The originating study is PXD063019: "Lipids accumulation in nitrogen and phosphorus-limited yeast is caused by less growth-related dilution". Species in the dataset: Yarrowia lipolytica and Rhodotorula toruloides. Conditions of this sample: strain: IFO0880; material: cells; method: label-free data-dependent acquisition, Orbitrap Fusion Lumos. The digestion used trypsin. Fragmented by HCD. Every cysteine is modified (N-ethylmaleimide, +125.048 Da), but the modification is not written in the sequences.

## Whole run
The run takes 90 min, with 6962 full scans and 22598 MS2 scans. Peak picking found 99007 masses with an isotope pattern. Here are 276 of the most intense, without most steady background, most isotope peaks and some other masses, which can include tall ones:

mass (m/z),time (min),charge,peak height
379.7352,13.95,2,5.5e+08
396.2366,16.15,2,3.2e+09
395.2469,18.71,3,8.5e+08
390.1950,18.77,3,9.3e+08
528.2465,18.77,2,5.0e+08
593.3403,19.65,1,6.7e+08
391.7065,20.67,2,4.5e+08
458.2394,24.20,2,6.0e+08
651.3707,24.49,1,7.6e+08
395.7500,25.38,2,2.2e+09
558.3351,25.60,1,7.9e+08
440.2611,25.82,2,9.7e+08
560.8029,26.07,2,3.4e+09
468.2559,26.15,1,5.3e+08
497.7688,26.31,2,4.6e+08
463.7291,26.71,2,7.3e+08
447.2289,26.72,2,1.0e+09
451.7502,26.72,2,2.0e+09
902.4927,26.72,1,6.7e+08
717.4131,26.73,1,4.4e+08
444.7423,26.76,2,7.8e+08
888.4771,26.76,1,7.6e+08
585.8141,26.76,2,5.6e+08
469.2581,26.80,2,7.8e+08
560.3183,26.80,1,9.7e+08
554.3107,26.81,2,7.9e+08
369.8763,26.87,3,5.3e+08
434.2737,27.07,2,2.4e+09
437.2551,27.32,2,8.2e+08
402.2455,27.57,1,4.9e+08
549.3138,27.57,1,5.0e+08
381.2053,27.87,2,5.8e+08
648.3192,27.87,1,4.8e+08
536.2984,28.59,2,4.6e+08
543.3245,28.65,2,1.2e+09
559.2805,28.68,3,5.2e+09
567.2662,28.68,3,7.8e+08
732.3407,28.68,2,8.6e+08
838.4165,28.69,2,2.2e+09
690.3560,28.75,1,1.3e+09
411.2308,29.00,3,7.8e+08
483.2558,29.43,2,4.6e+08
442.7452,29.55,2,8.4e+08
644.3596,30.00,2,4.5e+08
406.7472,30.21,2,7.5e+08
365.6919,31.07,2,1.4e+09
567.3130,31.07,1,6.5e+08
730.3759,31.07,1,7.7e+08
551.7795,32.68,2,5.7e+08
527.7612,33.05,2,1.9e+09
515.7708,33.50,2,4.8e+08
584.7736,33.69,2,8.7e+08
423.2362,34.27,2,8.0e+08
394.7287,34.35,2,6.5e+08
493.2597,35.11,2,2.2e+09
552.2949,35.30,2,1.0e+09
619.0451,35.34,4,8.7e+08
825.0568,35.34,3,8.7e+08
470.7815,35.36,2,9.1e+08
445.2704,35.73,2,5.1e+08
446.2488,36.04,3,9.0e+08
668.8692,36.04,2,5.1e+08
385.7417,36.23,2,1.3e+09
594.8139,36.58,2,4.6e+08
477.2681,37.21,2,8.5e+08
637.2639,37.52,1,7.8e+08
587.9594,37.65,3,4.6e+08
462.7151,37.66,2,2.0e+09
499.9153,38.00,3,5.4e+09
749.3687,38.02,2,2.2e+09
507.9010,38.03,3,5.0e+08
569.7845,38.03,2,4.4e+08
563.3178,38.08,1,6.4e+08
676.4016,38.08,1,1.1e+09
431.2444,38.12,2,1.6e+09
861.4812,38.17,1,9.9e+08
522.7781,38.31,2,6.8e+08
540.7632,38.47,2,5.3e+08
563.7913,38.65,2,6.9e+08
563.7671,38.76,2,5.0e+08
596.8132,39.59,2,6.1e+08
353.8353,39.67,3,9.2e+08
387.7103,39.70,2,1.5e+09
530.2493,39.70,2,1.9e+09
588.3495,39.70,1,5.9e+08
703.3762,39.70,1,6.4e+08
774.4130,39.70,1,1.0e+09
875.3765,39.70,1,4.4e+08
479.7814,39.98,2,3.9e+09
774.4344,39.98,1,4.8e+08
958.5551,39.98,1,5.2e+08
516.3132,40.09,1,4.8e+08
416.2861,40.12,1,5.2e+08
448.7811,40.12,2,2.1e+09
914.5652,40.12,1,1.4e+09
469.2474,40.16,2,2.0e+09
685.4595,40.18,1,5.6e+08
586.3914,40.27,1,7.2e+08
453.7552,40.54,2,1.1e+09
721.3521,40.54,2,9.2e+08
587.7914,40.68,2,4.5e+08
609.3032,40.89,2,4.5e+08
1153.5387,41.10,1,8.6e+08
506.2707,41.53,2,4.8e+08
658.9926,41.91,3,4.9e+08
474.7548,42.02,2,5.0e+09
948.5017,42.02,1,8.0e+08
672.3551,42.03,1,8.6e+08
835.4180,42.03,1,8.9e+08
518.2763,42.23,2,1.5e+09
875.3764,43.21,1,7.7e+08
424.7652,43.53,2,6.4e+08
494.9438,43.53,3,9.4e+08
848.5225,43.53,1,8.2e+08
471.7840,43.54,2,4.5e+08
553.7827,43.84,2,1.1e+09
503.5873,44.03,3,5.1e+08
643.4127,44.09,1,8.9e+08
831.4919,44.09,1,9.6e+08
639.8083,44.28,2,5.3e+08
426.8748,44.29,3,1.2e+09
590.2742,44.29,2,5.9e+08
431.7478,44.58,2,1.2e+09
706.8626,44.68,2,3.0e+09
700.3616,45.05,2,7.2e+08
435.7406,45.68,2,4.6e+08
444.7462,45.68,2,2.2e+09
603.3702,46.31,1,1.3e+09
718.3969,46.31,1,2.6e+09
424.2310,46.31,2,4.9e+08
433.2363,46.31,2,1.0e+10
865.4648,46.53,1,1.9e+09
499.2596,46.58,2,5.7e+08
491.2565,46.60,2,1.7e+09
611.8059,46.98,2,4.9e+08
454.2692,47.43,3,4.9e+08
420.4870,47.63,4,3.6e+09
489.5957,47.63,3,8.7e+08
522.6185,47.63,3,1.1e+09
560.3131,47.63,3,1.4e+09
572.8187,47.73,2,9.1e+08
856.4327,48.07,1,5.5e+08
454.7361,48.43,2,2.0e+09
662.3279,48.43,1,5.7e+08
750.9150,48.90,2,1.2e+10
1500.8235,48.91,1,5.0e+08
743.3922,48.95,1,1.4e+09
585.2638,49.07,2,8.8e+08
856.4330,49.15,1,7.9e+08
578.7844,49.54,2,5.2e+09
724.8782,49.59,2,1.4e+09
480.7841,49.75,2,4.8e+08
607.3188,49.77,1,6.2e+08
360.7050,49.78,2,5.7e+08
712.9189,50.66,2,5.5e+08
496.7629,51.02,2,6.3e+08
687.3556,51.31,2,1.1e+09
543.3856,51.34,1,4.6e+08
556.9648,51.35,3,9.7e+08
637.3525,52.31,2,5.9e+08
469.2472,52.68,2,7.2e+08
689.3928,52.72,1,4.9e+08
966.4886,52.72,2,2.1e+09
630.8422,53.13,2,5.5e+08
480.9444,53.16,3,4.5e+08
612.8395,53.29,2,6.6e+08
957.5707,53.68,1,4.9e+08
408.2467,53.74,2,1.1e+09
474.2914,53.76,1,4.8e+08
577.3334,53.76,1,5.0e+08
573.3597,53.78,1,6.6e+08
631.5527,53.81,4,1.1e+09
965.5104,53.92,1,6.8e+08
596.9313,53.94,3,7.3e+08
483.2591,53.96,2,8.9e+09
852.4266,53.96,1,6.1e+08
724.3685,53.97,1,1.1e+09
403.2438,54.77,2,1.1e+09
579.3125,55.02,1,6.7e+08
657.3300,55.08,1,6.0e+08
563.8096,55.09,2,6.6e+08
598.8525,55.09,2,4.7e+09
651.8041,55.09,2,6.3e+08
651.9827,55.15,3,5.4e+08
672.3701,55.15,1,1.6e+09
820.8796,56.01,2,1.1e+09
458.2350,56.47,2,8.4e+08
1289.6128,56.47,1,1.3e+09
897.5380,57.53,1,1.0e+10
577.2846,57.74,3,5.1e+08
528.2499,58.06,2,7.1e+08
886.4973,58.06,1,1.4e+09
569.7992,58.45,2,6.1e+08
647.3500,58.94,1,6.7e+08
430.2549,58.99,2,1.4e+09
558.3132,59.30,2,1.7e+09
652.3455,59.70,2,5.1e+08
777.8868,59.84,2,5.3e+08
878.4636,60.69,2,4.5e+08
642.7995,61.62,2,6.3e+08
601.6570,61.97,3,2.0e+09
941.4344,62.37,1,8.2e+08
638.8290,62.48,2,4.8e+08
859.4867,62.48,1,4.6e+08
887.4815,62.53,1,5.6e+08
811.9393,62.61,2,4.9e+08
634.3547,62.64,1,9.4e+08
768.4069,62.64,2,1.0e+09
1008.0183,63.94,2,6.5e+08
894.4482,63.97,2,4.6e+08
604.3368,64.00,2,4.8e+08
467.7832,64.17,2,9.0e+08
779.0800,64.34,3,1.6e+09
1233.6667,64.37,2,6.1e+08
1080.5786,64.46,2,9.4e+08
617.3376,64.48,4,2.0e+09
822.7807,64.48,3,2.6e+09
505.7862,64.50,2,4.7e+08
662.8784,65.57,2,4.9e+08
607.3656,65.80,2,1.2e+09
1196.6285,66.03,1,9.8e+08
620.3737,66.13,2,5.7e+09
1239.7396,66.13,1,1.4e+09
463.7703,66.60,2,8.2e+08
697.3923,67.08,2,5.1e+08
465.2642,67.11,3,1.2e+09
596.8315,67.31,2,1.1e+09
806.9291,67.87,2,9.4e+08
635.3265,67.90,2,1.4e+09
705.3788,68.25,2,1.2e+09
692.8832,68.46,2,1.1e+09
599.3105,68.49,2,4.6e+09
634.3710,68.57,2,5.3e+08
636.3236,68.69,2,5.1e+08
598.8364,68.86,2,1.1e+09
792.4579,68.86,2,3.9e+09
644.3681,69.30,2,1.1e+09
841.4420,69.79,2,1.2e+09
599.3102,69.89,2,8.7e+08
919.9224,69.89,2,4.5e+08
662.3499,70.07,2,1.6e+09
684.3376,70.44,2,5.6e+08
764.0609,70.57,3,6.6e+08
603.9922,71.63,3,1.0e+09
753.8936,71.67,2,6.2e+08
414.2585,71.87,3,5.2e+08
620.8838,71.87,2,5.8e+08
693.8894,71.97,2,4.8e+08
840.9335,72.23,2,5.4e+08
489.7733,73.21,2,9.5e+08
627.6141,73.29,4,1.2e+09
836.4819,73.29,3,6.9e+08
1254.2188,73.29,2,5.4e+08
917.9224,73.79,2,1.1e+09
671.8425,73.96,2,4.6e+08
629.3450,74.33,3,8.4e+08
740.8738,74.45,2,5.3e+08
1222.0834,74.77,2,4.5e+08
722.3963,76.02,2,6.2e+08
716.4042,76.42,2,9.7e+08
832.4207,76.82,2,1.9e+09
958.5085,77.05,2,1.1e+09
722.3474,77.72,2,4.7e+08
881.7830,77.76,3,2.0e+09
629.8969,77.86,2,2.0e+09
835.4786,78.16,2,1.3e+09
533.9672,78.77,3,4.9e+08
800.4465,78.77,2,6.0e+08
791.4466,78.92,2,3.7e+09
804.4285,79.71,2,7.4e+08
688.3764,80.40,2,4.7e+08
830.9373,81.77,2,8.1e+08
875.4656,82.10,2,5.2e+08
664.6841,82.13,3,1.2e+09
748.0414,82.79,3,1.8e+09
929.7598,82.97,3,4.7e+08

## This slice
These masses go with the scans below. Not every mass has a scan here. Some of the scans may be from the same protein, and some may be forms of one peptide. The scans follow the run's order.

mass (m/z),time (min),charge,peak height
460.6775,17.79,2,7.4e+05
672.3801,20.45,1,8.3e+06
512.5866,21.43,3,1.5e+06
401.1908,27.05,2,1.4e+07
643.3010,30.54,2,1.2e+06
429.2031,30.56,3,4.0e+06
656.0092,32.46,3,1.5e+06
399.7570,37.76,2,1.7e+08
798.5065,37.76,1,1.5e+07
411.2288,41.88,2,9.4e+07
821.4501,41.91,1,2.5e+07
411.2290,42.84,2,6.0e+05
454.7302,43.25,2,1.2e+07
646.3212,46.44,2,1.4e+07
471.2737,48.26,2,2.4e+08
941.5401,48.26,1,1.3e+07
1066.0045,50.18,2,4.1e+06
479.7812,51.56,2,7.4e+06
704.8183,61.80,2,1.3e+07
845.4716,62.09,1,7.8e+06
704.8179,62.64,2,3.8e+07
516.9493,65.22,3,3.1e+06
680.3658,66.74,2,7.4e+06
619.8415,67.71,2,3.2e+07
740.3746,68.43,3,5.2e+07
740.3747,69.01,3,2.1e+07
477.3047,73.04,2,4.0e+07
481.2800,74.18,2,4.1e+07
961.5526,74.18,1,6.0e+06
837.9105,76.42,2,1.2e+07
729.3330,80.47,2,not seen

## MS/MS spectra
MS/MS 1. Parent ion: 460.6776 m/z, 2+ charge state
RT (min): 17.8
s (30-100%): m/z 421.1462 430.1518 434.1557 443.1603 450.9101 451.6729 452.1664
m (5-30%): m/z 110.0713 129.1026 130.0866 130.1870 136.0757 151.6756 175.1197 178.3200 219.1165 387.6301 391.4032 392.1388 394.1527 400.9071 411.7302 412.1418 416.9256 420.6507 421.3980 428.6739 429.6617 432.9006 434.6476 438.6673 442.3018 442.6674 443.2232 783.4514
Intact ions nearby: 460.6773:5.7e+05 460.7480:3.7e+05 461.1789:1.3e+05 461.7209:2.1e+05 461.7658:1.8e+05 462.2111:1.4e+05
Suggested sequence: none found

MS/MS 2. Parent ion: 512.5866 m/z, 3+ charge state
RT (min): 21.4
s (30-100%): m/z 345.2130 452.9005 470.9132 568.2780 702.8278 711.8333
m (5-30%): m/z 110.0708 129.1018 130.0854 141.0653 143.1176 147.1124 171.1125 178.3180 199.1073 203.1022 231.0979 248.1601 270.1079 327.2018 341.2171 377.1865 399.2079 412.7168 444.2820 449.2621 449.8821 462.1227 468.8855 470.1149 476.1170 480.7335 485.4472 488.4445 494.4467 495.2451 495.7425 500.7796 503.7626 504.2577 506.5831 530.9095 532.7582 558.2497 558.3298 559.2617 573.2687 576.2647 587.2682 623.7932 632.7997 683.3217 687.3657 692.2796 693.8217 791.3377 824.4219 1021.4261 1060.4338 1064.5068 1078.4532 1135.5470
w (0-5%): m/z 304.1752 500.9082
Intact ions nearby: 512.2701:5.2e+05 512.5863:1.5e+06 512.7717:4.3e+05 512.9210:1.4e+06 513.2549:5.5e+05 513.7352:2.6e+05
Suggested sequence: LGTEASH[Oxidation]HENVPTK (75%)
Labelled peaks: 147.1124 = y1 | 248.1601 = y2 | 345.2130 = y3 | 444.2820 = y4 | 687.3657 = y6 | 824.4219 = y7 | 412.7168 = y7++ | 1064.5068 = y9 | 532.7582 = y9++ | 1135.5470 = y10 | 568.2780 = y10++ | 632.7997 = y11++ | 683.3217 = y12++ | 711.8333 = y13++ | 171.1125 = b2 | 129.1018 = y1-H2O | 130.0854 = y1-NH3 | 327.2018 = y3-H2O | 480.7335 = y8-NH3++ | 623.7932 = y11-H2O++ | 702.8278 = y13-H2O++ | 587.2682 = b11-H2O++ | 143.1176 = a2 | 506.5831 = p-H2O+++ | 199.1073 = int(PT) | 203.1022 = int(TE-CO) | 231.0979 = int(TE) | 110.0708 = imm. H

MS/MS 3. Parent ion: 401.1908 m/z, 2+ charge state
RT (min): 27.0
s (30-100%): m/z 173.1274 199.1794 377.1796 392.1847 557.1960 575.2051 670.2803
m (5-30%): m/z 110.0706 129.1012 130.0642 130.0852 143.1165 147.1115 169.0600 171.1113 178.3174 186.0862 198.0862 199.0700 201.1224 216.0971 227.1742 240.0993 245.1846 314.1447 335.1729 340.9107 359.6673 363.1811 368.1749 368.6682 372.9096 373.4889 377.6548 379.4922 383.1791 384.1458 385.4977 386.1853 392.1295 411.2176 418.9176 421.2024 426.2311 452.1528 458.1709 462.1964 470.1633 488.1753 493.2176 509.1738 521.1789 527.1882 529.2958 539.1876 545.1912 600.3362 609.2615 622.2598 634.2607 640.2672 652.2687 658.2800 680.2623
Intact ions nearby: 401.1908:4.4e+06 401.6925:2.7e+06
Suggested sequence: ILSEGMK with an aluminium ion in place of three protons (+23.958 Da); the site is not settled (90%)
Labelled peaks: 147.1115 = y1 | 335.1729 = y3 | 488.1753 = y4 | 575.2051 = y5 | 227.1742 = b2 | 129.1012 = y1-H2O | 130.0852 = y1-NH3 | 470.1633 = y4-H2O | 557.1960 = y5-H2O | 670.2803 = y6-H2O | 199.1794 = a2 | 392.1847 = p-H2O++

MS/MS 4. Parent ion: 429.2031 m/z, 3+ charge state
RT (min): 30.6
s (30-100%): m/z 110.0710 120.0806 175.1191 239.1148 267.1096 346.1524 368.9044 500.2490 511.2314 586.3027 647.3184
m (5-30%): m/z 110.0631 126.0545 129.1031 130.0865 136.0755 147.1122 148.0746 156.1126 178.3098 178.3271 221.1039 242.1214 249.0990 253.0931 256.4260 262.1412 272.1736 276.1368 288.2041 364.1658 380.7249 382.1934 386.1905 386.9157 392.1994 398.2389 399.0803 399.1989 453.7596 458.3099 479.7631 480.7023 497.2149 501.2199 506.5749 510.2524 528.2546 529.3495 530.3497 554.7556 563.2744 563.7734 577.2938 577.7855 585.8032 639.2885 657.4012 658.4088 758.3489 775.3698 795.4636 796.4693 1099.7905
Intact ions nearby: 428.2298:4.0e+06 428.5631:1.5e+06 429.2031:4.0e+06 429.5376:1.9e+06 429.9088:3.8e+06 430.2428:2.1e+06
Suggested sequence: HEPFQFTHDK (99%)
Labelled peaks: 147.1122 = y1 | 262.1412 = y2 | 399.1989 = y3 | 500.2490 = y4 | 647.3184 = y5 | 775.3698 = y6 | 510.2524 = y8++ | 267.1096 = b2 | 364.1658 = b3 | 511.2314 = b4 | 639.2885 = b5 | 129.1031 = y1-H2O | 130.0865 = y1-NH3 | 758.3489 = y6-NH3 | 249.0990 = b2-H2O | 346.1524 = b3-H2O | 239.1148 = a2 | 253.0931 = int(HD) | 276.1368 = int(FQ) | 110.0710 = imm. H | 120.0806 = imm. F

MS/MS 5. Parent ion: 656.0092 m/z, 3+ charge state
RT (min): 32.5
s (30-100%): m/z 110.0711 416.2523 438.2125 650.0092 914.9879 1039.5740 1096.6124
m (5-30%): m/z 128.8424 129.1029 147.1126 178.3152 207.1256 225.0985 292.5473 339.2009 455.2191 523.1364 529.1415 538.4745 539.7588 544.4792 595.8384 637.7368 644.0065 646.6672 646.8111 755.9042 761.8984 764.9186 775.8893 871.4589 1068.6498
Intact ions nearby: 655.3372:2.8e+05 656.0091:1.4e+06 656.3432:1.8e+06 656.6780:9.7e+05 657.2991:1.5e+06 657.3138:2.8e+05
Suggested sequence: HSNVPTPHGPGTATPVPTAK (90%)
Labelled peaks: 147.1126 = y1 | 416.2523 = y4 | 1039.5740 = y11 | 1096.6124 = y12 | 764.9186 = y16++ | 871.4589 = y18++ | 914.9879 = y19++ | 225.0985 = b2 | 438.2125 = b4 | 775.8893 = b16++ | 129.1029 = y1-H2O | 755.9042 = y16-H2O++ | 455.2191 = b9-H2O++ | 650.0092 = p-H2O+++ | 110.0711 = imm. H

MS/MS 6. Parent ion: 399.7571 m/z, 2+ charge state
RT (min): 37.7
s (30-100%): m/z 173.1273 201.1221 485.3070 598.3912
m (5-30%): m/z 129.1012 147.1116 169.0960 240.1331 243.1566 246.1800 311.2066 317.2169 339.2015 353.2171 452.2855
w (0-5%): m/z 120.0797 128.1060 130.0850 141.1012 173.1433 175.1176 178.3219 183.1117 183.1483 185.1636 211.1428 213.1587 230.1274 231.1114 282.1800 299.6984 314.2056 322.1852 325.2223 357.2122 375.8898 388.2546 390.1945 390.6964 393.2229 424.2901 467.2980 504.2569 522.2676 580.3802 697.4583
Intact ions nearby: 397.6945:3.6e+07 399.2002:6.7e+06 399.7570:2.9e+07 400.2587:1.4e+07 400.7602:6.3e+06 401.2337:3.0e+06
Suggested sequence: TVIPAAVK (99%)
Labelled peaks: 147.1116 = y1 | 246.1800 = y2 | 317.2169 = y3 | 388.2546 = y4 | 485.3070 = y5 | 243.1566 = y5++ | 598.3912 = y6 | 299.6984 = y6++ | 697.4583 = y7 | 201.1221 = b2 | 314.2056 = b3 | 129.1012 = y1-H2O | 130.0850 = y1-NH3 | 183.1117 = b2-H2O | 173.1273 = a2 | 141.1012 = int(PA-CO) | 169.0960 = int(PA) | 183.1483 = int(IP-CO) | 185.1636 = int(VI-CO) | 211.1428 = int(IP) | 213.1587 = int(VI) | 240.1331 = int(PAA) | 282.1800 = int(IPA) | 339.2015 = int(PAAV) | 353.2171 = int(IPAA)

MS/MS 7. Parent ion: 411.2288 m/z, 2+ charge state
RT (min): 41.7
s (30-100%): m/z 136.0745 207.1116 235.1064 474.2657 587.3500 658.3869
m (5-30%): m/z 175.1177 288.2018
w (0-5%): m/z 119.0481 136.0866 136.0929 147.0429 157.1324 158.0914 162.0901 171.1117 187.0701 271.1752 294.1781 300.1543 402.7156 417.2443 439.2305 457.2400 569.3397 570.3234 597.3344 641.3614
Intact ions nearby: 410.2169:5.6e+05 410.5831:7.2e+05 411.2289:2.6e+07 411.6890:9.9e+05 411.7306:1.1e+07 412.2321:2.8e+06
Suggested sequence: YAIGELR (99%)
Labelled peaks: 175.1177 = y1 | 288.2018 = y2 | 417.2443 = y3 | 474.2657 = y4 | 587.3500 = y5 | 294.1781 = y5++ | 658.3869 = y6 | 235.1064 = b2 | 158.0914 = y1-NH3 | 271.1752 = y2-NH3 | 457.2400 = y4-NH3 | 569.3397 = y5-H2O | 570.3234 = y5-NH3 | 641.3614 = y6-NH3 | 207.1116 = a2 | 402.7156 = p-NH3++ | 171.1117 = int(IG) | 187.0701 = int(GE) | 300.1543 = int(IGE) | 136.0745 = imm. Y

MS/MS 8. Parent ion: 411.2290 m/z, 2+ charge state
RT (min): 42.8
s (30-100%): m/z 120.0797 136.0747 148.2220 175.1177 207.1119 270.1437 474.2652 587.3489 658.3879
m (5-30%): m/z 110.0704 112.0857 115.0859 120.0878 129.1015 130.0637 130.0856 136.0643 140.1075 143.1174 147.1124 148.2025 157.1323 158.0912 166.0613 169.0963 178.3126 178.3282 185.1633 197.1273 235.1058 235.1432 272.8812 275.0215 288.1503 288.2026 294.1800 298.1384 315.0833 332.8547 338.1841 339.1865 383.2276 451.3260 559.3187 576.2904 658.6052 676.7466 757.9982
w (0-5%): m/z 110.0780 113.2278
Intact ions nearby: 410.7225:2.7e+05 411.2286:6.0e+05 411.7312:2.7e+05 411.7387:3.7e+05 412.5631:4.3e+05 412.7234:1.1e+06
The same precursor as scan 7. Shared peaks include that scan's b2, y1, y2, y4, y5, y5++ and y6.
Suggested sequence: YAIGELR (95%)
Labelled peaks: 175.1177 = y1 | 288.2026 = y2 | 474.2652 = y4 | 587.3489 = y5 | 294.1800 = y5++ | 658.3879 = y6 | 235.1058 = b2 | 158.0912 = y1-NH3 | 207.1119 = a2 | 112.0857 = imm. R-NH3 | 136.0747 = imm. Y

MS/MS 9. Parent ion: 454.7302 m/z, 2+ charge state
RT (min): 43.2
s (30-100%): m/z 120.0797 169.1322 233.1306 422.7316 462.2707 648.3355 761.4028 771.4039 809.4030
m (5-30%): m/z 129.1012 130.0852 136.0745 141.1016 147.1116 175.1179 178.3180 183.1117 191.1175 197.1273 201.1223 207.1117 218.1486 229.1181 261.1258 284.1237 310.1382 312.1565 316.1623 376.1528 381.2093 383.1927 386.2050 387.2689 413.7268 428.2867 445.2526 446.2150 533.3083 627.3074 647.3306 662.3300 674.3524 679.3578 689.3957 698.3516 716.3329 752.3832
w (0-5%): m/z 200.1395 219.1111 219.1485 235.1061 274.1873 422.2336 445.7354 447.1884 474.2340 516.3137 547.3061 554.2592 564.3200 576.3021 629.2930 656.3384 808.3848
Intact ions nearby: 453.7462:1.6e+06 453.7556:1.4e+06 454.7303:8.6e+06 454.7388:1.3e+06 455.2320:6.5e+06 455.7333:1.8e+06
Suggested sequence: M[Oxidation]LDAPFAK (99%)
Labelled peaks: 147.1116 = y1 | 218.1486 = y2 | 462.2707 = y4 | 533.3083 = y5 | 648.3355 = y6 | 381.2093 = y7++ | 261.1258 = b2 | 376.1528 = b3 | 447.1884 = b4 | 129.1012 = y1-H2O | 130.0852 = y1-NH3 | 200.1395 = y2-H2O | 201.1223 = y2-NH3 | 316.1623 = y6-NH3++ | 197.1273 = b2-CH4SO | 312.1565 = b3-CH4SO | 383.1927 = b4-CH4SO | 627.3074 = b6-CH4SO | 698.3516 = b7-CH4SO | 233.1306 = a2 | 422.7316 = p-CH4SO++ | 446.2150 = p-NH3++ | 191.1175 = int(FA-CO) | 219.1111 = int(FA) | 229.1181 = int(LD) | 284.1237 = int(DAP) | 120.0797 = imm. F

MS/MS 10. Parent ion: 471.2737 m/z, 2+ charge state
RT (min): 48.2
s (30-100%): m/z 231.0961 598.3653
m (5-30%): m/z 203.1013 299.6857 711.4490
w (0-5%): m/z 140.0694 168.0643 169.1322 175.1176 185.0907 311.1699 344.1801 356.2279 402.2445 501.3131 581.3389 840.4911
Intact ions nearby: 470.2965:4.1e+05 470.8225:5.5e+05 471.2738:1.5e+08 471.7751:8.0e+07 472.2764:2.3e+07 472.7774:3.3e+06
Suggested sequence: TEIPVNLR (99%)
Labelled peaks: 175.1176 = y1 | 402.2445 = y3 | 501.3131 = y4 | 598.3653 = y5 | 299.6857 = y5++ | 711.4490 = y6 | 356.2279 = y6++ | 840.4911 = y7 | 231.0961 = b2 | 344.1801 = b3 | 581.3389 = y5-NH3 | 203.1013 = a2 | 311.1699 = int(PVN)

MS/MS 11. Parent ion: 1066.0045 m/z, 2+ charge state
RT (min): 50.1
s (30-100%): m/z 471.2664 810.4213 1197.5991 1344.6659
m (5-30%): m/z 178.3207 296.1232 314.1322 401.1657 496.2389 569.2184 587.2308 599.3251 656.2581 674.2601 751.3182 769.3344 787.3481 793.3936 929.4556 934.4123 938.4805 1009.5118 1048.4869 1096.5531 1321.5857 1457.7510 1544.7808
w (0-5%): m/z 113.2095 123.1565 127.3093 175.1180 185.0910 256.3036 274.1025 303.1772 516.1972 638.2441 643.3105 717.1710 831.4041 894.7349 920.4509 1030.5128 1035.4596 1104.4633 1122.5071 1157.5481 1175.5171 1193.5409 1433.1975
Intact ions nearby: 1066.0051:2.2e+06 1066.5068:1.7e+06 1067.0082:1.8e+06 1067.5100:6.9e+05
Suggested sequence: SADPSESIFTSAQPNQPAQR (99%)
Labelled peaks: 175.1180 = y1 | 303.1772 = y2 | 471.2664 = y4 | 599.3251 = y5 | 810.4213 = y7 | 938.4805 = y8 | 1009.5118 = y9 | 1096.5531 = y10 | 1197.5991 = y11 | 1344.6659 = y12 | 1457.7510 = y13 | 1544.7808 = y14 | 929.4556 = y17++ | 274.1025 = b3 | 587.2308 = b6 | 674.2601 = b7 | 787.3481 = b8 | 934.4123 = b9 | 1035.4596 = b10 | 1122.5071 = b11 | 1193.5409 = b12 | 1321.5857 = b13 | 793.3936 = y7-NH3 | 920.4509 = y17-H2O++ | 569.2184 = b6-H2O | 656.2581 = b7-H2O | 769.3344 = b8-H2O | 1175.5171 = b12-H2O | 185.0910 = int(PS) | 296.1232 = int(PSE-H2O) | 314.1322 = int(PSE) | 401.1657 = int(PSES)

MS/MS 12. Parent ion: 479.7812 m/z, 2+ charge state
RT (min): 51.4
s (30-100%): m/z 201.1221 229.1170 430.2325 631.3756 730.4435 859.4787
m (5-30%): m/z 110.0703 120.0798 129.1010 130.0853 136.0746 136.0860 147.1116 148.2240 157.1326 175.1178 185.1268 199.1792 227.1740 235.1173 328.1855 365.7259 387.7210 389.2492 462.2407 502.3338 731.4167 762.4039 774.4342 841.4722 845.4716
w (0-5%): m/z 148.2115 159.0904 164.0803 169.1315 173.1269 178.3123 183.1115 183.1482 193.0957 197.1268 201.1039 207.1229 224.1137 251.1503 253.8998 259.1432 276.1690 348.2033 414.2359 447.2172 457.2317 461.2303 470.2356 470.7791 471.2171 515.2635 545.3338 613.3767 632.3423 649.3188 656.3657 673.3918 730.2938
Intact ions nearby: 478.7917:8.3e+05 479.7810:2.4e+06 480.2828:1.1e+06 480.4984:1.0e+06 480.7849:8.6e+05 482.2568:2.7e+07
Suggested sequence: VEVEILTR (99%)
Labelled peaks: 175.1178 = y1 | 276.1690 = y2 | 389.2492 = y3 | 502.3338 = y4 | 631.3756 = y5 | 730.4435 = y6 | 365.7259 = y6++ | 859.4787 = y7 | 229.1170 = b2 | 328.1855 = b3 | 457.2317 = b4 | 841.4722 = y7-H2O | 201.1221 = a2 | 470.7791 = p-H2O++ | 199.1792 = int(IL-CO) | 227.1740 = int(IL)

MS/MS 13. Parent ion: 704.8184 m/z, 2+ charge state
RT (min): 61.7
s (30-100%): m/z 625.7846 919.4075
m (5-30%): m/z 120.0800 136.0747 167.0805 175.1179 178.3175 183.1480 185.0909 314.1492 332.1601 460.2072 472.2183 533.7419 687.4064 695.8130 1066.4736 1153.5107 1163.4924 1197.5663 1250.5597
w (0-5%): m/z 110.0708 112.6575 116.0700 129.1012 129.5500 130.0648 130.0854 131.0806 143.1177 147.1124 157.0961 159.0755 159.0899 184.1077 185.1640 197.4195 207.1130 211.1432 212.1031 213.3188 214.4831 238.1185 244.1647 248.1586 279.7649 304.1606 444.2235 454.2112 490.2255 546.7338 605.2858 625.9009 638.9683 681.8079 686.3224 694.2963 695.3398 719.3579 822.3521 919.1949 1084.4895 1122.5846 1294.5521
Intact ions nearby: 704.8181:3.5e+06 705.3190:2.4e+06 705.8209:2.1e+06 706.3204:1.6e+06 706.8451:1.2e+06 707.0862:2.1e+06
Suggested sequence: GTPSFPQCGFSR (99%)
Labelled peaks: 175.1179 = y1 | 694.2963 = y5 | 822.3521 = y6 | 919.4075 = y7 | 460.2072 = y7++ | 1066.4736 = y8 | 533.7419 = y8++ | 1153.5107 = y9 | 1250.5597 = y10 | 625.7846 = y10++ | 159.0755 = b2 | 490.2255 = b5 | 238.1185 = b3-H2O | 472.2183 = b5-H2O | 131.0806 = a2 | 695.8130 = p-H2O++ | 157.0961 = int(PS-CO) | 167.0805 = int(PS-H2O) | 185.0909 = int(PS) | 314.1492 = int(PSF-H2O) | 332.1601 = int(PSF) | 120.0800 = imm. F

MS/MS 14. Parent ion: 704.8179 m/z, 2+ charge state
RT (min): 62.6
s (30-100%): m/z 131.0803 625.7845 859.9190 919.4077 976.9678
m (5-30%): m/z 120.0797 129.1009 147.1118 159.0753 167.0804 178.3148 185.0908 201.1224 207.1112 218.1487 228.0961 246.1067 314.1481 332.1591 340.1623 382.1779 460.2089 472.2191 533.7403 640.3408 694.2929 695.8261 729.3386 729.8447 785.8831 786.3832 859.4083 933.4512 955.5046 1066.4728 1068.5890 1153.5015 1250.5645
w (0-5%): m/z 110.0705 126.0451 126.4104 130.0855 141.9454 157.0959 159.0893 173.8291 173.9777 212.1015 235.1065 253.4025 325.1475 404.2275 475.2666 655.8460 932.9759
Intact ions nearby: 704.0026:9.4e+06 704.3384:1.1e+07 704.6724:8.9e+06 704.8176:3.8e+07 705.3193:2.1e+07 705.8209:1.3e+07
The same precursor as scan 13. The peaks in common include that scan's y5, y7, y7++, y8, y8++, y9, y10 and y10++.
Suggested sequence: GTPSFPQCGFSR (90%)
Labelled peaks: 694.2929 = y5 | 919.4077 = y7 | 460.2089 = y7++ | 1066.4728 = y8 | 533.7403 = y8++ | 1153.5015 = y9 | 1250.5645 = y10 | 625.7845 = y10++ | 159.0753 = b2 | 325.1475 = b4-H2O | 472.2191 = b5-H2O | 131.0803 = a2 | 157.0959 = int(PS-CO) | 167.0804 = int(PS-H2O) | 185.0908 = int(PS) | 207.1112 = int(SF-CO) | 235.1065 = int(SF) | 314.1481 = int(PSF-H2O) | 332.1591 = int(PSF) | 120.0797 = imm. F

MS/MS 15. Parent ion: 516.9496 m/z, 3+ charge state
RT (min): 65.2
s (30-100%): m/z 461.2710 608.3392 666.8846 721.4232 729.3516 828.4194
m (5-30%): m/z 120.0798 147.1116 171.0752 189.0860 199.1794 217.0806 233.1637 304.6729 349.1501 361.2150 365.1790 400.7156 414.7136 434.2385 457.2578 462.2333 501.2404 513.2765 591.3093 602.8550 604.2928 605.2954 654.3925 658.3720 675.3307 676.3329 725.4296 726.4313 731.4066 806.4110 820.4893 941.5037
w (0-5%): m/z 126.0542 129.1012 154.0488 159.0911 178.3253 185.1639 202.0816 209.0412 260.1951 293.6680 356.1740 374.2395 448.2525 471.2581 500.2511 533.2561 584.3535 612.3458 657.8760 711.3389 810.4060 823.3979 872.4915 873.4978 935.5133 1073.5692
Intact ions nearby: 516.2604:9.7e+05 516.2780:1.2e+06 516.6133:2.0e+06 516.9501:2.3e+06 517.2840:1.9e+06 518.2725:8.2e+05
Suggested sequence: SEQRLDVLFSNIK (99%)
Labelled peaks: 147.1116 = y1 | 260.1951 = y2 | 374.2395 = y3 | 461.2710 = y4 | 608.3392 = y5 | 304.6729 = y5++ | 721.4232 = y6 | 361.2150 = y6++ | 820.4893 = y7 | 935.5133 = y8 | 602.8550 = y10++ | 666.8846 = y11++ | 731.4066 = y12++ | 217.0806 = b2 | 501.2404 = b4 | 729.3516 = b6 | 365.1790 = b6++ | 828.4194 = b7 | 414.7136 = b7++ | 941.5037 = b8 | 471.2581 = b8++ | 129.1012 = y1-H2O | 591.3093 = y5-NH3 | 657.8760 = y11-H2O++ | 658.3720 = y11-NH3++ | 711.3389 = b6-H2O | 356.1740 = b6-H2O++ | 810.4060 = b7-H2O | 189.0860 = a2 | 202.0816 = int(SN) | 349.1501 = int(FSN) | 462.2333 = int(LFSN) | 513.2765 = int(QRLD) | 120.0798 = imm. F
Further peaks fit a co-eluting peptide: ARELLAAFAAAEADK, charge 3, m/z 516.28; its peaks: 533.2561 = y5 | 604.2928 = y6 | 654.3925 = b6 | 675.3307 = y7 | 725.4296 = b7 | 872.4915 = b8

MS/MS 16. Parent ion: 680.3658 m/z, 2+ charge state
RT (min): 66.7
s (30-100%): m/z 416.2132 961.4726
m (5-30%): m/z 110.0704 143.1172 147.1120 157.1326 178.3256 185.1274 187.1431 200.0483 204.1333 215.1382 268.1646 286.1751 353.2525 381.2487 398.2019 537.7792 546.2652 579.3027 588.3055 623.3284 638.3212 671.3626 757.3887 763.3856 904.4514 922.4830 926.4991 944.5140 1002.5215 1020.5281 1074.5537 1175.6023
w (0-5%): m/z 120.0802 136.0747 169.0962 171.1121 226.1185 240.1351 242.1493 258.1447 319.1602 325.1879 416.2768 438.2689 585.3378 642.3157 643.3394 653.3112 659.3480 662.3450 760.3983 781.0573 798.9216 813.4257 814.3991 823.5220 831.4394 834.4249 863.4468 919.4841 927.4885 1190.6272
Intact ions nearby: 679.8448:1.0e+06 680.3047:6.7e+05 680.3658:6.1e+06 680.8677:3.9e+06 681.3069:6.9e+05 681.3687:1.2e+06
Suggested sequence: ALTLGFNNIPDGK (99%)
Labelled peaks: 147.1120 = y1 | 204.1333 = y2 | 319.1602 = y3 | 416.2132 = y4 | 643.3394 = y6 | 757.3887 = y7 | 904.4514 = y8 | 961.4726 = y9 | 1074.5537 = y10 | 537.7792 = y10++ | 1175.6023 = y11 | 588.3055 = y11++ | 185.1274 = b2 | 286.1751 = b3 | 831.4394 = b8 | 944.5140 = b9 | 398.2019 = y4-H2O | 579.3027 = y11-H2O++ | 268.1646 = b3-H2O | 381.2487 = b4-H2O | 438.2689 = b5-H2O | 585.3378 = b6-H2O | 813.4257 = b8-H2O | 814.3991 = b8-NH3 | 926.4991 = b9-H2O | 927.4885 = b9-NH3 | 157.1326 = a2 | 671.3626 = p-H2O++ | 143.1172 = int(LG-CO) | 171.1121 = int(LG) | 187.1431 = int(LT-CO) | 215.1382 = int(LT) | 325.1879 = int(NIP) | 120.0802 = imm. F

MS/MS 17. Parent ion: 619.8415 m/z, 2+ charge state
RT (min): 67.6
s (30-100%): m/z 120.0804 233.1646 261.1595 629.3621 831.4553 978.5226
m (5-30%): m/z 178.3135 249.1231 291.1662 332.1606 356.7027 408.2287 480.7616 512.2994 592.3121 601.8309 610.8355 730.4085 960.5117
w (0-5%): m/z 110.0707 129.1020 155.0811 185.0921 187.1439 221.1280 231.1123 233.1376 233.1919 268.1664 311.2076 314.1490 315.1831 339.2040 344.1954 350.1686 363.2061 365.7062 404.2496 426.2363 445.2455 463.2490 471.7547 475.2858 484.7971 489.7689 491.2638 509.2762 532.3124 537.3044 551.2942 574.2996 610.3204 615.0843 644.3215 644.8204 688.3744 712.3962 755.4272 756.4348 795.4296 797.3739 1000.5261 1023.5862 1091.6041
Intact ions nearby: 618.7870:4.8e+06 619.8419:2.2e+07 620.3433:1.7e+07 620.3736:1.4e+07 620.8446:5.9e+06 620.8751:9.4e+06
Suggested sequence: FLFTTPGAISGK (99%)
Labelled peaks: 291.1662 = y3 | 404.2496 = y4 | 475.2858 = y5 | 532.3124 = y6 | 629.3621 = y7 | 315.1831 = y7++ | 730.4085 = y8 | 365.7062 = y8++ | 831.4553 = y9 | 978.5226 = y10 | 489.7689 = y10++ | 1091.6041 = y11 | 261.1595 = b2 | 408.2287 = b3 | 509.2762 = b4 | 610.3204 = b5 | 129.1020 = y1-H2O | 712.3962 = y8-H2O | 356.7027 = y8-H2O++ | 960.5117 = y10-H2O | 480.7616 = y10-H2O++ | 537.3044 = y11-H2O++ | 491.2638 = b4-H2O | 592.3121 = b5-H2O | 233.1646 = a2 | 610.8355 = p-H2O++ | 155.0811 = int(PG) | 221.1280 = int(FT-CO) | 231.1123 = int(FT-H2O) | 249.1231 = int(FT) | 332.1606 = int(FTT-H2O) | 339.2040 = int(PGAI) | 350.1686 = int(FTT) | 426.2363 = int(PGAIS) | 120.0804 = imm. F

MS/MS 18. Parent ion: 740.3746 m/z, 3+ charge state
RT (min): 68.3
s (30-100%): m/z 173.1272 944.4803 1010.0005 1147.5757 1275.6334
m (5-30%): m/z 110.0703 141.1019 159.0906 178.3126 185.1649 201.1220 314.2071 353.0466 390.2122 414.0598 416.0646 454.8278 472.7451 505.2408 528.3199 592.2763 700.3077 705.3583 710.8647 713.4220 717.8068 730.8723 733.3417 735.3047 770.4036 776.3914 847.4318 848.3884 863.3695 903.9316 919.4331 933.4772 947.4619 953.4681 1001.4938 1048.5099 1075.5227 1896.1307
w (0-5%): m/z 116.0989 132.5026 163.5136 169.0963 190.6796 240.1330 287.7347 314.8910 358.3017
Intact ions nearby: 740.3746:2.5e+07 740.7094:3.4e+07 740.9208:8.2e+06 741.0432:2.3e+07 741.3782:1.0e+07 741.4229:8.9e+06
Suggested sequence: TVLVYGHYDVQPAALSDGWK (99%)
Labelled peaks: 390.2122 = y3 | 505.2408 = y4 | 592.2763 = y5 | 705.3583 = y6 | 776.3914 = y7 | 847.4318 = y8 | 944.4803 = y9 | 472.7451 = y9++ | 903.9316 = y16++ | 953.4681 = y17++ | 1010.0005 = y18++ | 201.1220 = b2 | 314.2071 = b3 | 933.4772 = b8 | 1048.5099 = b9 | 1147.5757 = b10 | 1275.6334 = b11 | 1001.4938 = y18-NH3++ | 173.1272 = a2 | 141.1019 = int(PA-CO) | 169.0963 = int(PA) | 240.1330 = int(PAA) | 110.0703 = imm. H | 159.0906 = imm. W

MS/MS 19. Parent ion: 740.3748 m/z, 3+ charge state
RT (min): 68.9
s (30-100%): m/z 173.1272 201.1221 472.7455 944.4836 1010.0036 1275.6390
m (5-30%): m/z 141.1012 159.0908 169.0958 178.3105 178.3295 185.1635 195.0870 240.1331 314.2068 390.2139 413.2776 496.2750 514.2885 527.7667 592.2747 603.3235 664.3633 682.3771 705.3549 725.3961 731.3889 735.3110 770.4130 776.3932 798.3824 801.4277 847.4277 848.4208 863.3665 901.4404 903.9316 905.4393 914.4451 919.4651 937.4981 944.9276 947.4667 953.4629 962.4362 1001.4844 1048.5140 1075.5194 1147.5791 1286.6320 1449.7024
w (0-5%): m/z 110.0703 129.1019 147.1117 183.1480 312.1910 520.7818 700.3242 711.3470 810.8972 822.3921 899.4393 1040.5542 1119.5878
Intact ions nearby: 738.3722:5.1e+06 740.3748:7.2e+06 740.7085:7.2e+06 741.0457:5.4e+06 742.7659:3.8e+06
The same precursor as scan 18. Recurring here: scan 18's y6, y7, y8, y9, y9++, y16++, y17++ and y18++.
Suggested sequence: TVLVYGHYDVQPAALSDGWK (99%)
Labelled peaks: 147.1117 = y1 | 390.2139 = y3 | 592.2747 = y5 | 705.3549 = y6 | 776.3932 = y7 | 847.4277 = y8 | 944.4836 = y9 | 472.7455 = y9++ | 1286.6320 = y12 | 1449.7024 = y13 | 822.3921 = y15++ | 903.9316 = y16++ | 953.4629 = y17++ | 1010.0036 = y18++ | 201.1221 = b2 | 314.2068 = b3 | 413.2776 = b4 | 770.4130 = b7 | 1048.5140 = b9 | 1147.5791 = b10 | 1275.6390 = b11 | 129.1019 = y1-H2O | 527.7667 = y10-H2O++ | 1001.4844 = y18-NH3++ | 173.1272 = a2 | 1119.5878 = a10 | 141.1012 = int(PA-CO) | 169.0958 = int(PA) | 195.0870 = int(GH) | 240.1331 = int(PAA) | 110.0703 = imm. H | 159.0908 = imm. W

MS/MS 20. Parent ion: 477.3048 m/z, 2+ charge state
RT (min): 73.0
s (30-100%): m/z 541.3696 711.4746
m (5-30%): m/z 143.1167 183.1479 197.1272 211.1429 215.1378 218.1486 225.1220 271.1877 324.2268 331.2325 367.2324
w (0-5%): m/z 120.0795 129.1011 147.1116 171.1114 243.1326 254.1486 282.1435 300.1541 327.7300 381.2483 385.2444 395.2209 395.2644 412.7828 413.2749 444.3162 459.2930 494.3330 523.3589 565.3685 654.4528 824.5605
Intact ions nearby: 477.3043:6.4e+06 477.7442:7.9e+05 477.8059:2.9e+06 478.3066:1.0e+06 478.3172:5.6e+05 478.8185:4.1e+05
Suggested sequence: ELGLPILAK (99%)
Labelled peaks: 147.1116 = y1 | 218.1486 = y2 | 331.2325 = y3 | 444.3162 = y4 | 541.3696 = y5 | 271.1877 = y5++ | 654.4528 = y6 | 327.7300 = y6++ | 711.4746 = y7 | 824.5605 = y8 | 412.7828 = y8++ | 243.1326 = b2 | 300.1541 = b3 | 129.1011 = y1-H2O | 225.1220 = b2-H2O | 282.1435 = b3-H2O | 215.1378 = a2 | 143.1167 = int(LG-CO) | 171.1114 = int(LG) | 183.1479 = int(LP-CO) | 211.1429 = int(LP) | 324.2268 = int(LPI) | 381.2483 = int(LGLP) | 395.2644 = int(PILA)

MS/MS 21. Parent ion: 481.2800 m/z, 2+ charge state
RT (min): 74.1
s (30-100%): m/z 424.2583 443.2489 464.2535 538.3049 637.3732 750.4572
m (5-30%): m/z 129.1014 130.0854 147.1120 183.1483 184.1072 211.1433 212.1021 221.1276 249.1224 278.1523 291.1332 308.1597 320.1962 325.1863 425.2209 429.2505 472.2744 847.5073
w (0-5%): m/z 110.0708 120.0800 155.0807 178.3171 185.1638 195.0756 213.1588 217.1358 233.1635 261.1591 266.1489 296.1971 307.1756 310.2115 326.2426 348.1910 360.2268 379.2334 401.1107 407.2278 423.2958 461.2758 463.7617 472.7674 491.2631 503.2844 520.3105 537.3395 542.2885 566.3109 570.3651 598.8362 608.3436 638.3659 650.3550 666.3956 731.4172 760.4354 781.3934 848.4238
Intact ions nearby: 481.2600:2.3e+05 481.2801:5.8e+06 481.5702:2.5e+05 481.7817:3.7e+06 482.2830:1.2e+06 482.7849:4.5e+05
Suggested sequence: NPLVLFMK (99%)
Labelled peaks: 147.1120 = y1 | 278.1523 = y2 | 425.2209 = y3 | 538.3049 = y4 | 637.3732 = y5 | 750.4572 = y6 | 847.5073 = y7 | 212.1021 = b2 | 325.1863 = b3 | 424.2583 = b4 | 537.3395 = b5 | 129.1014 = y1-H2O | 130.0854 = y1-NH3 | 195.0756 = b2-NH3 | 307.1756 = b3-H2O | 308.1597 = b3-NH3 | 407.2278 = b4-NH3 | 520.3105 = b5-NH3 | 666.3956 = b6-H2O | 184.1072 = a2 | 472.2744 = p-H2O++ | 472.7674 = p-NH3++ | 183.1483 = int(PL-CO) | 185.1638 = int(LV-CO) | 211.1433 = int(PL) | 213.1588 = int(LV) | 233.1635 = int(LF-CO) | 261.1591 = int(LF) | 310.2115 = int(PLV) | 326.2426 = int(LVL) | 360.2268 = int(VLF) | 423.2958 = int(PLVL) | 570.3651 = int(PLVLF) | 120.0800 = imm. F

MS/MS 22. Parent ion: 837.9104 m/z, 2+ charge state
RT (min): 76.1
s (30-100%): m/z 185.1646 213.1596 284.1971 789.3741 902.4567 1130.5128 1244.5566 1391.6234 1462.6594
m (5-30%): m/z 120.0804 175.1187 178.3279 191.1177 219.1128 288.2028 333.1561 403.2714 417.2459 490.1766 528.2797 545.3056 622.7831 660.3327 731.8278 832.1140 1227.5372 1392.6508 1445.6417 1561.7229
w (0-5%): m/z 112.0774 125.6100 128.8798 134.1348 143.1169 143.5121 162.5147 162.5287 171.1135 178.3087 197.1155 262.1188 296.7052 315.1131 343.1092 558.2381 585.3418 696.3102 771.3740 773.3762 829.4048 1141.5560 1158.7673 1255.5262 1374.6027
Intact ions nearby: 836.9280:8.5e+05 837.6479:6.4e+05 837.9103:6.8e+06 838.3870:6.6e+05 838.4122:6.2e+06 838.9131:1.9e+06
Suggested sequence: IVAFNCLEDQELR (99%)
Labelled peaks: 175.1187 = y1 | 288.2028 = y2 | 417.2459 = y3 | 660.3327 = y5 | 789.3741 = y6 | 902.4567 = y7 | 1244.5566 = y9 | 622.7831 = y9++ | 1391.6234 = y10 | 696.3102 = y10++ | 1462.6594 = y11 | 731.8278 = y11++ | 1561.7229 = y12 | 213.1596 = b2 | 284.1971 = b3 | 545.3056 = b5 | 1130.5128 = b9 | 1227.5372 = y9-NH3 | 1374.6027 = y10-NH3 | 1445.6417 = y11-NH3 | 528.2797 = b5-NH3 | 185.1646 = a2 | 829.4048 = p-NH3++ | 143.1169 = int(VA-CO) | 171.1135 = int(VA) | 191.1177 = int(AF-CO) | 219.1128 = int(AF) | 262.1188 = int(FN) | 315.1131 = int(NC-CO) | 333.1561 = int(AFN) | 343.1092 = int(NC) | 490.1766 = int(FNC) | 120.0804 = imm. F

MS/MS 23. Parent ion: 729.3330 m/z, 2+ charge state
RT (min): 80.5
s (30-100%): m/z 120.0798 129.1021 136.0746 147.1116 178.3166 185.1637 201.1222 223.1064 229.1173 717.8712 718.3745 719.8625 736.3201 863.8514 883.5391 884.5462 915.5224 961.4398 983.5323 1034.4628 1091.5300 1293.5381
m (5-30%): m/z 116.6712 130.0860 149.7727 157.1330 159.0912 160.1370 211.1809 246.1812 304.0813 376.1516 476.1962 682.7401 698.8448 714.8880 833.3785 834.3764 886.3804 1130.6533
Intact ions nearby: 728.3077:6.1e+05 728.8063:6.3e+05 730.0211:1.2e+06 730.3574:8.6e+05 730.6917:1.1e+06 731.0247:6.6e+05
Suggested sequence: no peptide assigned

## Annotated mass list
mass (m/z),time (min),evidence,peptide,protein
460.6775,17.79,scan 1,not assigned,-
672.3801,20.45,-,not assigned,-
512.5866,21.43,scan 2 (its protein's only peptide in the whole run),LGTEASH[Oxidation]HENVPTK (uncertain),"BY PROTMAP: gi|472581777|gb|EMS19492.1| MFS transporter, sugar:H+ symporter [Rhodosporidium toruloides NP11] gi|647402513|emb|CDR48746.1| RHTO0S20e00496g1_1 [Rhodosporidium toruloides] (A0A0K3CUF1), if the peptide is right (rests on one peptide)"
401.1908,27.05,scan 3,"ILSEGMK, carrying an aluminium ion in place of three protons (+23.958 Da) at an undetermined site",FACT complex subunit (A0A2T0ABX2)
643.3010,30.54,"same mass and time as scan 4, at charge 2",HEPFQFTHDK,Peptidase M20 dimerisation domain-containing protein (A0A2T0A026)
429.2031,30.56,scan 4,HEPFQFTHDK,Peptidase M20 dimerisation domain-containing protein (A0A2T0A026)
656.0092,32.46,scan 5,HSNVPTPHGPGTATPVPTAK,Stress-activated map kinase interacting protein 1 (SIN1)-domain containing protein (A0A0K3CLE5)
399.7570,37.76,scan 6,TVIPAAVK,Peptidase M20 dimerisation domain-containing protein (A0A2T0A026)
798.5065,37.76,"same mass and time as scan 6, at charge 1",TVIPAAVK,Peptidase M20 dimerisation domain-containing protein (A0A2T0A026)
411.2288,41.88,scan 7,YAIGELR,FACT complex subunit (A0A2T0ABX2)
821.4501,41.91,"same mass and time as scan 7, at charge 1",YAIGELR,FACT complex subunit (A0A2T0ABX2)
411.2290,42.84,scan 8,YAIGELR,FACT complex subunit (A0A2T0ABX2)
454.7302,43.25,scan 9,M[Oxidation]LDAPFAK,Peptidase M20 dimerisation domain-containing protein (A0A2T0A026)
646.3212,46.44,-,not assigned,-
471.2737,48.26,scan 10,TEIPVNLR,Peptidase M20 dimerisation domain-containing protein (A0A2T0A026)
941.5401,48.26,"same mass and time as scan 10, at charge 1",TEIPVNLR,Peptidase M20 dimerisation domain-containing protein (A0A2T0A026)
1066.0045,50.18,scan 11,SADPSESIFTSAQPNQPAQR,Stress-activated map kinase interacting protein 1 (SIN1)-domain containing protein (A0A0K3CLE5)
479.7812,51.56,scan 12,VEVEILTR,FACT complex subunit (A0A2T0ABX2)
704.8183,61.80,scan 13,GTPSFPQCGFSR,"Monothiol glutaredoxin-5, mitochondrial (A0A061ALL5)"
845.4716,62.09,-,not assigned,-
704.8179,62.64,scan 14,GTPSFPQCGFSR,"Monothiol glutaredoxin-5, mitochondrial (A0A061ALL5)"
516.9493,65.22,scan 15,SEQRLDVLFSNIK,FACT complex subunit (A0A2T0ABX2)
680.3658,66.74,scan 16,ALTLGFNNIPDGK,FACT complex subunit (A0A2T0ABX2)
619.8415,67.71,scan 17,FLFTTPGAISGK,FACT complex subunit (A0A2T0ABX2)
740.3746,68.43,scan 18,TVLVYGHYDVQPAALSDGWK,Peptidase M20 dimerisation domain-containing protein (A0A2T0A026)
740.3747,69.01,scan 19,TVLVYGHYDVQPAALSDGWK,Peptidase M20 dimerisation domain-containing protein (A0A2T0A026)
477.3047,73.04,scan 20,ELGLPILAK,RHTO0S02e14972g1_1 (A0A061AK10)
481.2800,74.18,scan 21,NPLVLFMK,"Monothiol glutaredoxin-5, mitochondrial (A0A061ALL5)"
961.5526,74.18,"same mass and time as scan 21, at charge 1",NPLVLFMK,"Monothiol glutaredoxin-5, mitochondrial (A0A061ALL5)"
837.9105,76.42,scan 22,IVAFNCLEDQELR,"Monothiol glutaredoxin-5, mitochondrial (A0A061ALL5)"
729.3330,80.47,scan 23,not assigned,-

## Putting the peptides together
- Scans 3, 7, 8, 12, 15, 16 and 17: 6 peptides of FACT complex subunit (AAT19DRAFT_13541, A0A2T0ABX2). These scans cover residues 86-93, 301-307, 368-380, 404-410, 561-572 and 676-688 of its 1009 residues.
- Scans 4, 6, 9, 10, 18 and 19: 5 peptides of Peptidase M20 dimerisation domain-containing protein (AAT19DRAFT_10210, A0A2T0A026). These scans cover residues 1-8, 91-120, 152-159 and 330-337 of its 477 residues.
- Scans 5 and 11: 2 peptides of Stress-activated map kinase interacting protein 1 (SIN1)-domain containing protein (FGENESH: predicted gene_10.220, A0A0K3CLE5). These scans cover residues 662-681 and 799-818 of its 953 residues.
- Scans 13, 14, 21 and 22: 3 peptides of Monothiol glutaredoxin-5, mitochondrial (RHTO0S_01e17348g, A0A061ALL5). These scans cover residues 58-77 and 93-105 of its 164 residues.